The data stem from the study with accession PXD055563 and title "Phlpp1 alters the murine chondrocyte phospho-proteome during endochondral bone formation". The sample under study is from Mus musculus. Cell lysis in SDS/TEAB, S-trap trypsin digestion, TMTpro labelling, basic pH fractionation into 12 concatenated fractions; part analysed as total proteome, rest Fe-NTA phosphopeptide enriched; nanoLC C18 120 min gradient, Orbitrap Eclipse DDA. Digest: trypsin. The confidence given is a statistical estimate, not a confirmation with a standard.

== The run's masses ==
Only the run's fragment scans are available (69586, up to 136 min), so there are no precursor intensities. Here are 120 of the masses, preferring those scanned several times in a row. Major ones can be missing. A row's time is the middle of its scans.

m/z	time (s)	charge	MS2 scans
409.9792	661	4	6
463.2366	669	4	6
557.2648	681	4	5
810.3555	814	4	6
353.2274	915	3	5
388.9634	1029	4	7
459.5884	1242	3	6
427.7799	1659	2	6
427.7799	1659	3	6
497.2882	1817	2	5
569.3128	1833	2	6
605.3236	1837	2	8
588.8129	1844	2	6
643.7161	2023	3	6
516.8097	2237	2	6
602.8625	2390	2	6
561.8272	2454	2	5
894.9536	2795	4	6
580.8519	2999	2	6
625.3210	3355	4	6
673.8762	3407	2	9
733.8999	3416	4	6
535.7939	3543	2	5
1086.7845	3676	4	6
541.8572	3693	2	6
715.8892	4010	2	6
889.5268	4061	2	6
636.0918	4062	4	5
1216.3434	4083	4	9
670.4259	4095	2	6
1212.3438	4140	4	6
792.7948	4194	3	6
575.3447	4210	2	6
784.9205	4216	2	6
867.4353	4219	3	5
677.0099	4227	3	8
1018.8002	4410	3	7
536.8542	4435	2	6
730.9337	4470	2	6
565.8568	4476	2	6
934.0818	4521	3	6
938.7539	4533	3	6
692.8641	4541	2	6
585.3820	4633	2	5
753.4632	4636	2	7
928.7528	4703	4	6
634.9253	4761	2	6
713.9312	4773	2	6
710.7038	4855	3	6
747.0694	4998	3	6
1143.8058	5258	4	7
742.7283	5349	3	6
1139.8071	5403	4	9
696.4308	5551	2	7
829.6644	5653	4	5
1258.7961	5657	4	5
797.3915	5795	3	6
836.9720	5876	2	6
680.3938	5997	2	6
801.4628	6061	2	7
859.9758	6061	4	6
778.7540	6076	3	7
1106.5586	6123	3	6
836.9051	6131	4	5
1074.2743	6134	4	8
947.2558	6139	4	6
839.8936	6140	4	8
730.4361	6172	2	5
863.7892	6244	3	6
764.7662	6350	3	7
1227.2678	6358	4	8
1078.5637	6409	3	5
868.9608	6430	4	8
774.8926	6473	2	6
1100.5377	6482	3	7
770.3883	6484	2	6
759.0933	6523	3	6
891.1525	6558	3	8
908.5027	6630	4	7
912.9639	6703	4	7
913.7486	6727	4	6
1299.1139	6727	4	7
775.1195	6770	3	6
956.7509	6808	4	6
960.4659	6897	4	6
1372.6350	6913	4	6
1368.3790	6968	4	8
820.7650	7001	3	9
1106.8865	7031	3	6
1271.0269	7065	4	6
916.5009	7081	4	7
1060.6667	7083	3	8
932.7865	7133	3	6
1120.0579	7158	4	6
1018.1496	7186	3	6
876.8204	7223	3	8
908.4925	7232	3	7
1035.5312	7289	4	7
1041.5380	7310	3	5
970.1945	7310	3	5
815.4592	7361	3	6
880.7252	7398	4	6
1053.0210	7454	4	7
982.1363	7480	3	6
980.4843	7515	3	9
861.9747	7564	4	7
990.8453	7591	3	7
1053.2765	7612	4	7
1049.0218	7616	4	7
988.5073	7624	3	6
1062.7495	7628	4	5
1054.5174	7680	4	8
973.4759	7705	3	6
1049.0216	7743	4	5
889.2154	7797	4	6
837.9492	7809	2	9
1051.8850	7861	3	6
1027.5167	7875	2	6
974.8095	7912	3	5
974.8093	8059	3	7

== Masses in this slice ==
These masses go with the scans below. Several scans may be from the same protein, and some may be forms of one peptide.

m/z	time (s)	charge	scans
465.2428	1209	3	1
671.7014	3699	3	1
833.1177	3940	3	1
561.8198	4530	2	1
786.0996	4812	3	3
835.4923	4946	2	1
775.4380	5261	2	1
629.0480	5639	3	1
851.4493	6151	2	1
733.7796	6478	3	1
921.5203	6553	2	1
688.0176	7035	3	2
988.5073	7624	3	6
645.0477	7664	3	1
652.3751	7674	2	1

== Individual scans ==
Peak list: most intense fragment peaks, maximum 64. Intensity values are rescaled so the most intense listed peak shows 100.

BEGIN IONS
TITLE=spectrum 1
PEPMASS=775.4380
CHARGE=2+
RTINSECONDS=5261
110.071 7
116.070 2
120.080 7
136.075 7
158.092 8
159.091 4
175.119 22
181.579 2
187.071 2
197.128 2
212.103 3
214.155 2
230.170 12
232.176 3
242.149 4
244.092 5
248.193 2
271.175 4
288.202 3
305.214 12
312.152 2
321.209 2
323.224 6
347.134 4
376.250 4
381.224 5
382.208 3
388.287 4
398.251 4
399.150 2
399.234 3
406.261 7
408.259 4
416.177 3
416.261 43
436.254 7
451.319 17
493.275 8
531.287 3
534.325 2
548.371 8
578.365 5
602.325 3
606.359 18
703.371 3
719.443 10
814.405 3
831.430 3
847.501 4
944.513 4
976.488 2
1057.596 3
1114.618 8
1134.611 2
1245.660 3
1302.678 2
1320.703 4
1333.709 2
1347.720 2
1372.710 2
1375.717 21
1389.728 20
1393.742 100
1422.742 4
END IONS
Best hit: (+304.21)-MGLIQTADQLR (prob. 99%)
From: Tyrosine-protein phosphatase non-receptor type 1 (Ptpn1, P35821)
Fragment matches: y1 +R 175.119, y2 +L 288.202, y3 +Q 416.261, y4 +D 531.287, y5 +A 602.325, y6 +T 703.371, y7 +Q 831.430, y8 +I 944.513, y9 +L 1057.596, y10 +G 1114.618, b1 +(+304.21)-M 436.254, b2 +G 493.275, b3 +L 606.359, b4 +I 719.443, b5 +Q 847.501, b8 +TAD 1134.611, y1-NH3 158.092, y2-NH3 271.175, y3-H2O 398.251, y3-NH3 399.234, y7-NH3 814.405, a1 408.259, a3 578.365, int(QTAD) 416.177, tag ion 305.214

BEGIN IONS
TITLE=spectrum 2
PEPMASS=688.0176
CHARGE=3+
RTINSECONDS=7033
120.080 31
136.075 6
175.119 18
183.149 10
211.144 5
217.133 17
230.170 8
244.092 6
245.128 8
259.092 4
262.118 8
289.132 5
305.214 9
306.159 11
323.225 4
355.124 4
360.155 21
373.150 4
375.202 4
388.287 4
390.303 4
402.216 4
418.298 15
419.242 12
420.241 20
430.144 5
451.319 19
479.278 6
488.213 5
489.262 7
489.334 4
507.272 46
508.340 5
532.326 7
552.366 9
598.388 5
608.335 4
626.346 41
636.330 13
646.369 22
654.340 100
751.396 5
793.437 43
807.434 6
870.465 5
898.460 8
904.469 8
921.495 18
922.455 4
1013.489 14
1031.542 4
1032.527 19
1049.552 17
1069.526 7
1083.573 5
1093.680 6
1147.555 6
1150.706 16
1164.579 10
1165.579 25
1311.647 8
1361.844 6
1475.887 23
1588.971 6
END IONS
Best hit: (+304.21)-DSFPFDQQFNILMR (prob. 99%)
From: CLIP-associating protein 1 (Clasp1, Q80TV8)
Fragment matches: y1 +R 175.119, y2 +M 306.159, y3 +L 419.242, y4 +I 532.326, y5 +N 646.369, y6 +F 793.437, y7 +Q 921.495, y8 +Q 1049.552, y9 +D 1164.579, y10 +F 1311.647, b1 +(+304.21)-D 420.241, b2 +S 507.272, b3 +F 654.340, b4 +P 751.396, b5 +F 898.460, b6 +D 1013.489, y2-NH3 289.132, y3-NH3 402.216, y7-NH3 904.469, y8-NH3 1032.527, y9-NH3 1147.555, b2-H2O 489.262, b3-H2O 636.330, a2 479.278, a3 626.346, a5 870.465, int(FP-CO) 217.133, int(DQ) 244.092, int(FP) 245.128, int(FN) 262.118, int(PFD) 360.155, int(FNI) 375.202, int(PFDQ) 488.213, immonium F 120.080, tag ion 305.214

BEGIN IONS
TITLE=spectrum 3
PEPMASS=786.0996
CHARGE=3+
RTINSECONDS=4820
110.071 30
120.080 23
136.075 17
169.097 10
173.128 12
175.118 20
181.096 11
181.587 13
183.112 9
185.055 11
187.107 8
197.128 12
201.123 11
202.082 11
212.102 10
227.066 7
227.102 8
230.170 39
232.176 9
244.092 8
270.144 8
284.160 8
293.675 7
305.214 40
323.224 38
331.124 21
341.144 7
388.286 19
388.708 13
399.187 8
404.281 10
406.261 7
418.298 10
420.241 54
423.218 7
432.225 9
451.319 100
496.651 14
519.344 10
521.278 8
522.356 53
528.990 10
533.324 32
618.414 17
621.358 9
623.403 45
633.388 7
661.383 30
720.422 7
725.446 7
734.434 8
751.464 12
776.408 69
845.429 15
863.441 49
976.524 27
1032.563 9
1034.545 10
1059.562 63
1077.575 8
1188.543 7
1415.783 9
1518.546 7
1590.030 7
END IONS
Best hit: (+304.21)-DIQDSLTVSNEVQTAK(+304.21) (prob. 99%)
From: F-actin-capping protein subunit alpha-2 (Capza2, P47754)
Fragment matches: y1 +K(+304.21) 451.319, y2 +A 522.356, y3 +T 623.403, y4 +Q 751.464, b1 +(+304.21)-D 420.241, b2 +I 533.324, b3 +Q 661.383, b4 +D 776.408, b5 +S 863.441, b6 +L 976.524, b7 +T 1077.575, y4-NH3 734.434, b5-H2O 845.429, b7-H2O 1059.562, a3 633.388, int(VS-H2O) 169.097, int(SL-CO) 173.128, int(SL-H2O) 183.112, int(VS) 187.107, int(SL) 201.123, int(SN) 202.082, int(QD) 244.092, int(QDS) 331.124, tag ion 305.214

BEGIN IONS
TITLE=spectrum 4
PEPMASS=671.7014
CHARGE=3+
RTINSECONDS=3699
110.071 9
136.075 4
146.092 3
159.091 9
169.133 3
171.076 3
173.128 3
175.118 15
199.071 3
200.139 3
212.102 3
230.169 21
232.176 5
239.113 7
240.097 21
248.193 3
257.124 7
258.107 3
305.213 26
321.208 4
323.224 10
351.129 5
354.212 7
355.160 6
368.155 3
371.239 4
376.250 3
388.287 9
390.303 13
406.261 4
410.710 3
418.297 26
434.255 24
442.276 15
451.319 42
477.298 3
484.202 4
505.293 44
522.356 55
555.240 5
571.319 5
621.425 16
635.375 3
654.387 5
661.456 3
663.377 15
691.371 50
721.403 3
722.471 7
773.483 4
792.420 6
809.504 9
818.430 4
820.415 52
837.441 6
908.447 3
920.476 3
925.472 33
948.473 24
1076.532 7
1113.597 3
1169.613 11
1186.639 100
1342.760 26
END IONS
Best hit: (+304.21)-EAWEQQQSTVAK(+304.21) (prob. 99%)
From: Nucleolar protein 9 (Nop9, Q8BMC4)
Fragment matches: y1 +K(+304.21) 451.319, y2 +A 522.356, y3 +V 621.425, y4 +T 722.471, y5 +S 809.504, b1 +(+304.21)-E 434.255, b2 +A 505.293, b3 +W 691.371, b4 +E 820.415, b5 +Q 948.473, b6 +Q 1076.532, a1 406.261, a2 477.298, a3 663.377, a4 792.420, a5 920.476, int(EQ-H2O) 240.097, int(QQ) 257.124, int(EQ) 258.107, immonium W 159.091, tag ion 305.213

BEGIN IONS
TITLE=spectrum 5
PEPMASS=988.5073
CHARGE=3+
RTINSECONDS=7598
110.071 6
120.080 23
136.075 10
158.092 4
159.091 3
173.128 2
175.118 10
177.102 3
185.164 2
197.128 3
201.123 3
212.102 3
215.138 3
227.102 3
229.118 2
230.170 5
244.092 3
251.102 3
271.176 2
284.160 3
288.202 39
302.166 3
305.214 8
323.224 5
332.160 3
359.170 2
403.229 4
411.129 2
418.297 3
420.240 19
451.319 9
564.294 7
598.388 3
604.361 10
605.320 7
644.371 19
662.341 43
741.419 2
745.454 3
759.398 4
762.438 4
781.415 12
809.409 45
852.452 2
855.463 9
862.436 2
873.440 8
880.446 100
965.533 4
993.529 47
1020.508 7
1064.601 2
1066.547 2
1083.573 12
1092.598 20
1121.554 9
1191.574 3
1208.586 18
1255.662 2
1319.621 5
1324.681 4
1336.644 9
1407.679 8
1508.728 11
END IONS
Best hit: (+304.21)-N(+0.98)GQGFALVYSITAQSTFNDLQDLR (prob. 99%)
From: Ras-related protein Rap-1b (Rap1b, Q99JI6) (or a close relative)
Fragment matches: y1 +R 175.118, y2 +L 288.202, y3 +D 403.229, y5 +LQ 644.371, y6 +D 759.398, y7 +N 873.440, y8 +F 1020.508, y9 +T 1121.554, y10 +S 1208.586, y11 +Q 1336.644, y12 +A 1407.679, y13 +T 1508.728, b1 +(+304.21)-N(+0.98) 420.240, b3 +GQ 605.320, b4 +G 662.341, b5 +F 809.409, b6 +A 880.446, b7 +L 993.529, b8 +V 1092.598, b9 +Y 1255.662, y1-NH3 158.092, y2-NH3 271.176, y11-NH3 1319.621, b6-H2O 862.436, b10-H2O 1324.681, a5 781.415, a6 852.452, a7 965.533, a8 1064.601, int(SI-CO) 173.128, int(IT-H2O) 197.128, int(SI) 201.123, int(IT) 215.138, int(DL) 229.118, int(QD) 244.092, int(YS) 251.102, immonium F 120.080, immonium Y 136.075, tag ion 305.214

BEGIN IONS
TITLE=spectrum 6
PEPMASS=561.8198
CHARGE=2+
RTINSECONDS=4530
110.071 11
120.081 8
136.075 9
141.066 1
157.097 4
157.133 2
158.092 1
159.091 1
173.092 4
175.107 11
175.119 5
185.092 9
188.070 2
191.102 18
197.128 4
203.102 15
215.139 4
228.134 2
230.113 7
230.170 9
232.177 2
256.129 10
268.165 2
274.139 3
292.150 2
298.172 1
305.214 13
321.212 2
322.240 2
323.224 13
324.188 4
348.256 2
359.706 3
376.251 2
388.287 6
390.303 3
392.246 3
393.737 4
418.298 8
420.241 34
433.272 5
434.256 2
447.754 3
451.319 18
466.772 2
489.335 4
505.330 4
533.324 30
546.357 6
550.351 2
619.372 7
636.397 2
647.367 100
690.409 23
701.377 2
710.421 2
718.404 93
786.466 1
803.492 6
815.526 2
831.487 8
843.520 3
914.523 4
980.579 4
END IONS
Best hit: (+304.21)-DLNAITTA (prob. 99%)
From: Neogenin (Neo1, P97798)
Fragment matches: y2 +TA 191.102, y3 +T 292.150, b1 +(+304.21)-D 420.241, b2 +L 533.324, b3 +N 647.367, b4 +A 718.404, b5 +I 831.487, y2-H2O 173.092, y3-H2O 274.139, b4-NH3 701.377, b6-H2O 914.523, a1 392.246, a2 505.330, a3 619.372, a4 690.409, a5 803.492, int(TT-CO) 175.107, int(TT-H2O) 185.092, int(IT-H2O) 197.128, int(TT) 203.102, int(IT) 215.139, int(LN) 228.134, tag ion 305.214

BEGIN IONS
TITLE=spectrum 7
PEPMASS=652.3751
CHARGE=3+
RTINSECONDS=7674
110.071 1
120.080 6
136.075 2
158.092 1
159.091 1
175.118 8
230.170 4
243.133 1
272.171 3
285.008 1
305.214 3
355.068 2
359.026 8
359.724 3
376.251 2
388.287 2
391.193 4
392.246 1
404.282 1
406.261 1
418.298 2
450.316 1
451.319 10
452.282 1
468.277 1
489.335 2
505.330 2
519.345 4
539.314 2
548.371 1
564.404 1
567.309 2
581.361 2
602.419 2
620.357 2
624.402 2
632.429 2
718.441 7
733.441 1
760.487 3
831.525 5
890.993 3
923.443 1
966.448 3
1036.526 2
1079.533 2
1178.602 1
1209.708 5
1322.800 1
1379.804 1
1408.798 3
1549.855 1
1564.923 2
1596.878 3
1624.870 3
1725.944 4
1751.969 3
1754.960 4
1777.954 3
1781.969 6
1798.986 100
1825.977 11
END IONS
Best hit: no peptide assigned

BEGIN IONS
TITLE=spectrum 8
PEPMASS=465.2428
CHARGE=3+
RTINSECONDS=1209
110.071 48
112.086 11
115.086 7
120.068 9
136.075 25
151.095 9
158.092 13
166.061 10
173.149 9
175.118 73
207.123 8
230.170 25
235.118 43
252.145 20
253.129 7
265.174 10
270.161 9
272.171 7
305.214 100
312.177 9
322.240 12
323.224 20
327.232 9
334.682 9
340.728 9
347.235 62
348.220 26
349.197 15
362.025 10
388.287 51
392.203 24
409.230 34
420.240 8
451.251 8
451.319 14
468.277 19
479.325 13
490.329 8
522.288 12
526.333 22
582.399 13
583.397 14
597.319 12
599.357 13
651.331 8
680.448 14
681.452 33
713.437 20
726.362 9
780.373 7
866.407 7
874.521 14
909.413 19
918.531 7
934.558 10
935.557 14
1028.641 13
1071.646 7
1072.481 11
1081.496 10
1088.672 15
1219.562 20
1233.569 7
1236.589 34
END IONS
Best hit: (+304.21)-YEEEAHRR (prob. 99%)
Fragment matches: y1 +R 175.118, y4++ +AHR 270.161, y5++ +E 334.682, b1 +(+304.21)-Y 468.277, b2 +E 597.319, b3 +E 726.362, y1-NH3 158.092, y3-NH3 451.251, y4-NH3 522.288, y5-NH3 651.331, y6-NH3 780.373, y7-NH3 909.413, immonium H 110.071, immonium R-NH3 112.086, immonium Y 136.075, tag ion 305.214

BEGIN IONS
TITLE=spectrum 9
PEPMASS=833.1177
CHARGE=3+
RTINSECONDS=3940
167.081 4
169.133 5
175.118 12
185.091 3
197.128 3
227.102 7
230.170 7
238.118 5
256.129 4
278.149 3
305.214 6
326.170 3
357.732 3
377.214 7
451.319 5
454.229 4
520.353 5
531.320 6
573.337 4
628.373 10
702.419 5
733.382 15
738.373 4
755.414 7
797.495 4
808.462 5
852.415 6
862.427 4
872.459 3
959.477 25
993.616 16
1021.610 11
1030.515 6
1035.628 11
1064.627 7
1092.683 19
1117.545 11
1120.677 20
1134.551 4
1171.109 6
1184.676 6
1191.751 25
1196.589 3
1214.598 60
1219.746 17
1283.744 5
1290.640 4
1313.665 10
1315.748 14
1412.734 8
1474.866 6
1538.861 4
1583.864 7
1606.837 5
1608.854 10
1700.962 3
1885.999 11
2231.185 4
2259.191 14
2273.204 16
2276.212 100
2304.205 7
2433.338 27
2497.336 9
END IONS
Best hit: (+304.21)-SRPPM(+15.99)PVVVPSAPEVQETTR (prob. 99%)
From: Neogenin (Neo1, P97798)
Fragment matches: y1 +R 175.118, y3 +TT 377.214, y6 +VQE 733.382, y7 +E 862.427, y8 +P 959.477, y9 +A 1030.515, y10 +S 1117.545, y11 +P 1214.598, y12 +V 1313.665, y13 +V 1412.734, y15 +PV 1608.854, b8 1184.676, b9 +V 1283.744, b12 +PSA 1538.861, y11-H2O 1196.589, y18-CH4SO 1885.999, b2-NH3 531.320, b3-NH3 628.373, b5-NH3 872.459, b7-CH4SO 1021.610, b8-CH4SO 1120.677, b9-CH4SO 1219.746, b12-CH4SO 1474.866, b14-CH4SO 1700.962, a2 520.353, parent 2497.336, int(PSA-H2O) 238.118, int(PSA) 256.129, int(PEV) 326.170, int(PEVQ) 454.229, tag ion 305.214

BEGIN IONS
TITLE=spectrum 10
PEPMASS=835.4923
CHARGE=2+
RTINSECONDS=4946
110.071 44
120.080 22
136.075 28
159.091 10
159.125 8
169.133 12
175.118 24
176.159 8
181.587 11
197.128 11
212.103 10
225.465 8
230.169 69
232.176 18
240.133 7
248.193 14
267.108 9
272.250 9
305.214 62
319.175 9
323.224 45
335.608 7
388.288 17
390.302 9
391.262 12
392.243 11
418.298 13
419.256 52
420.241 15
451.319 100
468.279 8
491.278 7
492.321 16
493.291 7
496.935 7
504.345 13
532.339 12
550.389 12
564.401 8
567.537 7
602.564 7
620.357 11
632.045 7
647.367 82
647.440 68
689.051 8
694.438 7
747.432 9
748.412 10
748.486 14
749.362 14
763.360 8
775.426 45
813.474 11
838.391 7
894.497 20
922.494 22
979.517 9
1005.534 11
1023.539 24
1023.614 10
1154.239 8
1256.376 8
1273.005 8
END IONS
Best hit: (+304.21)-NLDQFTPVK(+304.21) (prob. 99%)
From: F-actin-capping protein subunit alpha-2 (Capza2, P47754)
Fragment matches: y1 +K(+304.21) 451.319, y2 +V 550.389, y3 +P 647.440, y4 +T 748.486, y6 +QF 1023.614, b1 +(+304.21)-N 419.256, b2 +L 532.339, b3 +D 647.367, b4 +Q 775.426, b5 +F 922.494, b6 +T 1023.539, b6-H2O 1005.534, a1 391.262, a2 504.345, a4 747.432, a5 894.497, int(PV-CO) 169.133, int(PV) 197.128, immonium F 120.080, tag ion 305.214

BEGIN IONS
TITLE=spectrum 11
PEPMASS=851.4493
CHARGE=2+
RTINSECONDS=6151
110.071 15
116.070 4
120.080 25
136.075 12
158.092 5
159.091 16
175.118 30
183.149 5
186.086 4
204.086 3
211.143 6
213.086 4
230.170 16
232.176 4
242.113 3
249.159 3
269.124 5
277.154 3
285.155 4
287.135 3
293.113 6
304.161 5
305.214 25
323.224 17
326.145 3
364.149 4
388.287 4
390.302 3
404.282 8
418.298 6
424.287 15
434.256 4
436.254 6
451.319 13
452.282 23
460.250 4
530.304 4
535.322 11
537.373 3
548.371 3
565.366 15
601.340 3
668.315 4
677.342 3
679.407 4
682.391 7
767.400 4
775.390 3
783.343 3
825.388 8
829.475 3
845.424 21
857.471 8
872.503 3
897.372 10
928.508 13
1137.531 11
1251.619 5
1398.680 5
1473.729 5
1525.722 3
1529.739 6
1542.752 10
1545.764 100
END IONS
Best hit: (+304.21)-FIYEAWQGVER (prob. 99%)
From: Mapk-regulated corepressor-interacting protein 1 (Mcrip1, Q3UGS4)
Fragment matches: y1 +R 175.118, y2 +E 304.161, y4 +GV 460.250, y7 +AWQ 845.424, y9 +YE 1137.531, b1 +(+304.21)-F 452.282, b2 +I 565.366, b4 +YE 857.471, b5 +A 928.508, y1-NH3 158.092, y2-NH3 287.135, a1 424.287, a2 537.373, a4 829.475, int(QGV) 285.155, int(YEA) 364.149, immonium F 120.080, immonium Y 136.075, immonium W 159.091, tag ion 305.214

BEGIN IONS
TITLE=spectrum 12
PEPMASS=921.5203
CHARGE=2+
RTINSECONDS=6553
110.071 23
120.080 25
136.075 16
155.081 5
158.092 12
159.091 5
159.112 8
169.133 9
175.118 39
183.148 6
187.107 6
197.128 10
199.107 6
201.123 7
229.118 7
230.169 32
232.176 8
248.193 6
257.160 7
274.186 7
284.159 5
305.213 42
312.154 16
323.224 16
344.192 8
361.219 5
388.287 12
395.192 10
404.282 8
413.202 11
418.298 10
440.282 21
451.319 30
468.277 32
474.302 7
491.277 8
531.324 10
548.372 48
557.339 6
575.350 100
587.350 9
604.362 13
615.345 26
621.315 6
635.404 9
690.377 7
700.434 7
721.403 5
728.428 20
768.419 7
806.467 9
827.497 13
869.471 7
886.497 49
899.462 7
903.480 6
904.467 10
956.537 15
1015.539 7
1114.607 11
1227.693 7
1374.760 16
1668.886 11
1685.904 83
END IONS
Best hit: (+304.21)-YFLVEPVDTLSVR (prob. 99%)
From: Neogenin (Neo1, P97798)
Fragment matches: y1 +R 175.118, y2 +V 274.186, y3 +S 361.219, y4 +L 474.302, y5 +T 575.350, y6 +D 690.377, y8 +PV 886.497, y9 +E 1015.539, y10 +V 1114.607, y11 +L 1227.693, y12 +F 1374.760, b1 +(+304.21)-Y 468.277, b2 +F 615.345, b3 +L 728.428, b4 +V 827.497, b5 +E 956.537, y1-NH3 158.092, y2-NH3 257.160, y3-NH3 344.192, y5-H2O 557.339, y8-NH3 869.471, a1 440.282, a2 587.350, a3 700.434, int(SV-CO) 159.112, int(PV-CO) 169.133, int(SV) 187.107, int(PV) 197.128, int(LS) 201.123, int(VE) 229.118, int(PVD) 312.154, int(PVDT) 413.202, immonium F 120.080, immonium Y 136.075, tag ion 305.213

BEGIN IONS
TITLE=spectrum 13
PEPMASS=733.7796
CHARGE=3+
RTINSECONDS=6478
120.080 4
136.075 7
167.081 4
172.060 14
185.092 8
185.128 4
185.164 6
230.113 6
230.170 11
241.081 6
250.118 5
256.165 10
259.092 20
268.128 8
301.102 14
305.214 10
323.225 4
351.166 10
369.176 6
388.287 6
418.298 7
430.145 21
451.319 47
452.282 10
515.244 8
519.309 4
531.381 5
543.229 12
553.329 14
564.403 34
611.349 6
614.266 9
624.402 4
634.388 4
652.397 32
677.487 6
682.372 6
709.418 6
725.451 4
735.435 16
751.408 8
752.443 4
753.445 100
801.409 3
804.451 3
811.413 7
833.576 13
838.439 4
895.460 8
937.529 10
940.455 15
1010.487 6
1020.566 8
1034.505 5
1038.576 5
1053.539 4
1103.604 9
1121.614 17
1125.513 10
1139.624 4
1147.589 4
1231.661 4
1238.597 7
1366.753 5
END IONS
Best hit: (+304.21)-FTVTPSTTQVVGILK(+304.21) (prob. 99%)
From: F-actin-capping protein subunit alpha-2 (Capza2, P47754)
Fragment matches: y1 +K(+304.21) 451.319, y2 +L 564.403, y3 +I 677.487, y5 +VG 833.576, b1 +(+304.21)-F 452.282, b2 +T 553.329, b3 +V 652.397, b4 +T 753.445, b6 +PS 937.529, b7 +T 1038.576, b8 +T 1139.624, b10 +QV 1366.753, b3-H2O 634.388, b4-H2O 735.435, b7-H2O 1020.566, b8-H2O 1121.614, a3 624.402, a4 725.451, int(PS-H2O) 167.081, int(PS) 185.092, int(TQ) 230.113, int(VVG) 256.165, int(PSTTQ) 515.244, immonium F 120.080, tag ion 305.214

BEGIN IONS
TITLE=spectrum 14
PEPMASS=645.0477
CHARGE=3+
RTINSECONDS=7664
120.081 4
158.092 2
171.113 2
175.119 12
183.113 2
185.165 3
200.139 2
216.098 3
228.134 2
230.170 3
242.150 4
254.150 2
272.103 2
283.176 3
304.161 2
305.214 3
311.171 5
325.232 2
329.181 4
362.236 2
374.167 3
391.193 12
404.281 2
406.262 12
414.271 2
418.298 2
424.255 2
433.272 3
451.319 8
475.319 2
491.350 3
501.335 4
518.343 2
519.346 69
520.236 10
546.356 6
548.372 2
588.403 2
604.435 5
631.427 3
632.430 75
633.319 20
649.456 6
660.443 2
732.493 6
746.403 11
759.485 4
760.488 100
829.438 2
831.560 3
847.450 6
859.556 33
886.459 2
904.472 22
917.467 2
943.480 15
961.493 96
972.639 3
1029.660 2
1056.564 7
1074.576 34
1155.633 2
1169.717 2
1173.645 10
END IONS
Best hit: (+304.21)-TLLQVLGGTLLESER (prob. 99%)
From: Nucleolar protein 9 (Nop9, Q8BMC4)
Fragment matches: y1 +R 175.119, y2 +E 304.161, y3 +S 391.193, y4 +E 520.236, y5 +L 633.319, y6 +L 746.403, y7 +T 847.450, y8 +G 904.472, y9 +G 961.493, y10 +L 1074.576, y11 +V 1173.645, b1 +(+304.21)-T 406.262, b2 +L 519.346, b3 +L 632.430, b4 +Q 760.488, b5 +V 859.556, b6 +L 972.639, b7 +G 1029.660, y1-NH3 158.092, y3-NH3 374.167, y7-H2O 829.438, y8-H2O 886.459, y9-H2O 943.480, y10-H2O 1056.564, y11-H2O 1155.633, b2-H2O 501.335, b9-H2O 1169.717, a2 491.350, a3 604.435, a4 732.493, a5 831.560, int(LG) 171.113, int(QV-CO) 200.139, int(GGT) 216.098, int(QV) 228.134, int(LQ) 242.150, int(LGGT) 329.181, tag ion 305.214

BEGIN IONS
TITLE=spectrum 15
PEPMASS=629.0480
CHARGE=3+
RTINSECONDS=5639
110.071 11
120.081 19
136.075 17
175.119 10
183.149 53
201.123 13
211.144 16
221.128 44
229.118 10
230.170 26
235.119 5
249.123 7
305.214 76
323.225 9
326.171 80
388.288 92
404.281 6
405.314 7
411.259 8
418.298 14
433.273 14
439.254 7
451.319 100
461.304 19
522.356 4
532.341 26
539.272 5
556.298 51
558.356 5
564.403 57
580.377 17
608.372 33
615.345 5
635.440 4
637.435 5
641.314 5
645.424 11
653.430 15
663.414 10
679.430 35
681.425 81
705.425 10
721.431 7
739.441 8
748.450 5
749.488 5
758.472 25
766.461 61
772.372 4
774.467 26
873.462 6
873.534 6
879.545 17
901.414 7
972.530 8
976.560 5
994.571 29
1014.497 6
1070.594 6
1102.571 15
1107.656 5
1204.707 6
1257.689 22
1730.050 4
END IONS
Best hit: TFK(+304.21)PIDLSDLK(+304.21) (prob. 99%)
From: Mapk-regulated corepressor-interacting protein 1 (Mcrip1, Q3UGS4)
Fragment matches: y1 +K(+304.21) 451.319, y2 +L 564.403, y3 +D 679.430, y4 +S 766.461, y5 +L 879.545, y6 +D 994.571, y7 +I 1107.656, y8 +P 1204.707, b2 +TF 249.123, b3 +K(+304.21) 681.425, y4-H2O 748.450, y6-H2O 976.560, b3-H2O 663.414, a2 221.128, a3 653.430, int(PID) 326.171, int(PIDL) 439.254, int(PIDLSD) 641.314, int(K(+304.21)PID) 758.472, immonium F 120.081, tag ion 305.214

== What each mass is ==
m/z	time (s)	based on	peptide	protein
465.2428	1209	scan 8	(+304.21)-YEEEAHRR	-
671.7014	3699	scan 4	(+304.21)-EAWEQQQSTVAK(+304.21)	Nop9
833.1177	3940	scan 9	(+304.21)-SRPPM(+15.99)PVVVPSAPEVQETTR	Neo1
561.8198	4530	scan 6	(+304.21)-DLNAITTA	Neo1
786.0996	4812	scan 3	(+304.21)-DIQDSLTVSNEVQTAK(+304.21)	Capza2
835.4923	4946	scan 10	(+304.21)-NLDQFTPVK(+304.21)	Capza2
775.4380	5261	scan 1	(+304.21)-MGLIQTADQLR	Ptpn1
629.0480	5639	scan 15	TFK(+304.21)PIDLSDLK(+304.21)	Mcrip1
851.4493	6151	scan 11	(+304.21)-FIYEAWQGVER	Mcrip1
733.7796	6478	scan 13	(+304.21)-FTVTPSTTQVVGILK(+304.21)	Capza2
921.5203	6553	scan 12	(+304.21)-YFLVEPVDTLSVR	Neo1
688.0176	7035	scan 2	(+304.21)-DSFPFDQQFNILMR	Clasp1
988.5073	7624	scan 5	(+304.21)-N(+0.98)GQGFALVYSITAQSTFNDLQDLR	Rap1b (or a close relative)
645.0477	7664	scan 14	(+304.21)-TLLQVLGGTLLESER	Nop9
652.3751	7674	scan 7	not assigned	-

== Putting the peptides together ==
- Scans 3, 10 and 13: 3 peptides of F-actin-capping protein subunit alpha-2 (Capza2, P47754). These scans cover residues 58-66, 179-193 and 211-226 of its 286 residues.
- Scans 4 and 14: 2 peptides of Nucleolar protein 9 (Nop9, Q8BMC4). These scans cover residues 209-223 and 614-625 of its 636 residues.
- Scans 6, 9 and 12: 3 peptides of Neogenin (Neo1, P97798). These scans cover residues 65-77, 1439-1458 and 1485-1492 of its 1492 residues.
- Scans 11 and 15: 2 peptides of Mapk-regulated corepressor-interacting protein 1 (Mcrip1, Q3UGS4). These scans cover residues 39-49 and 77-87 of its 97 residues.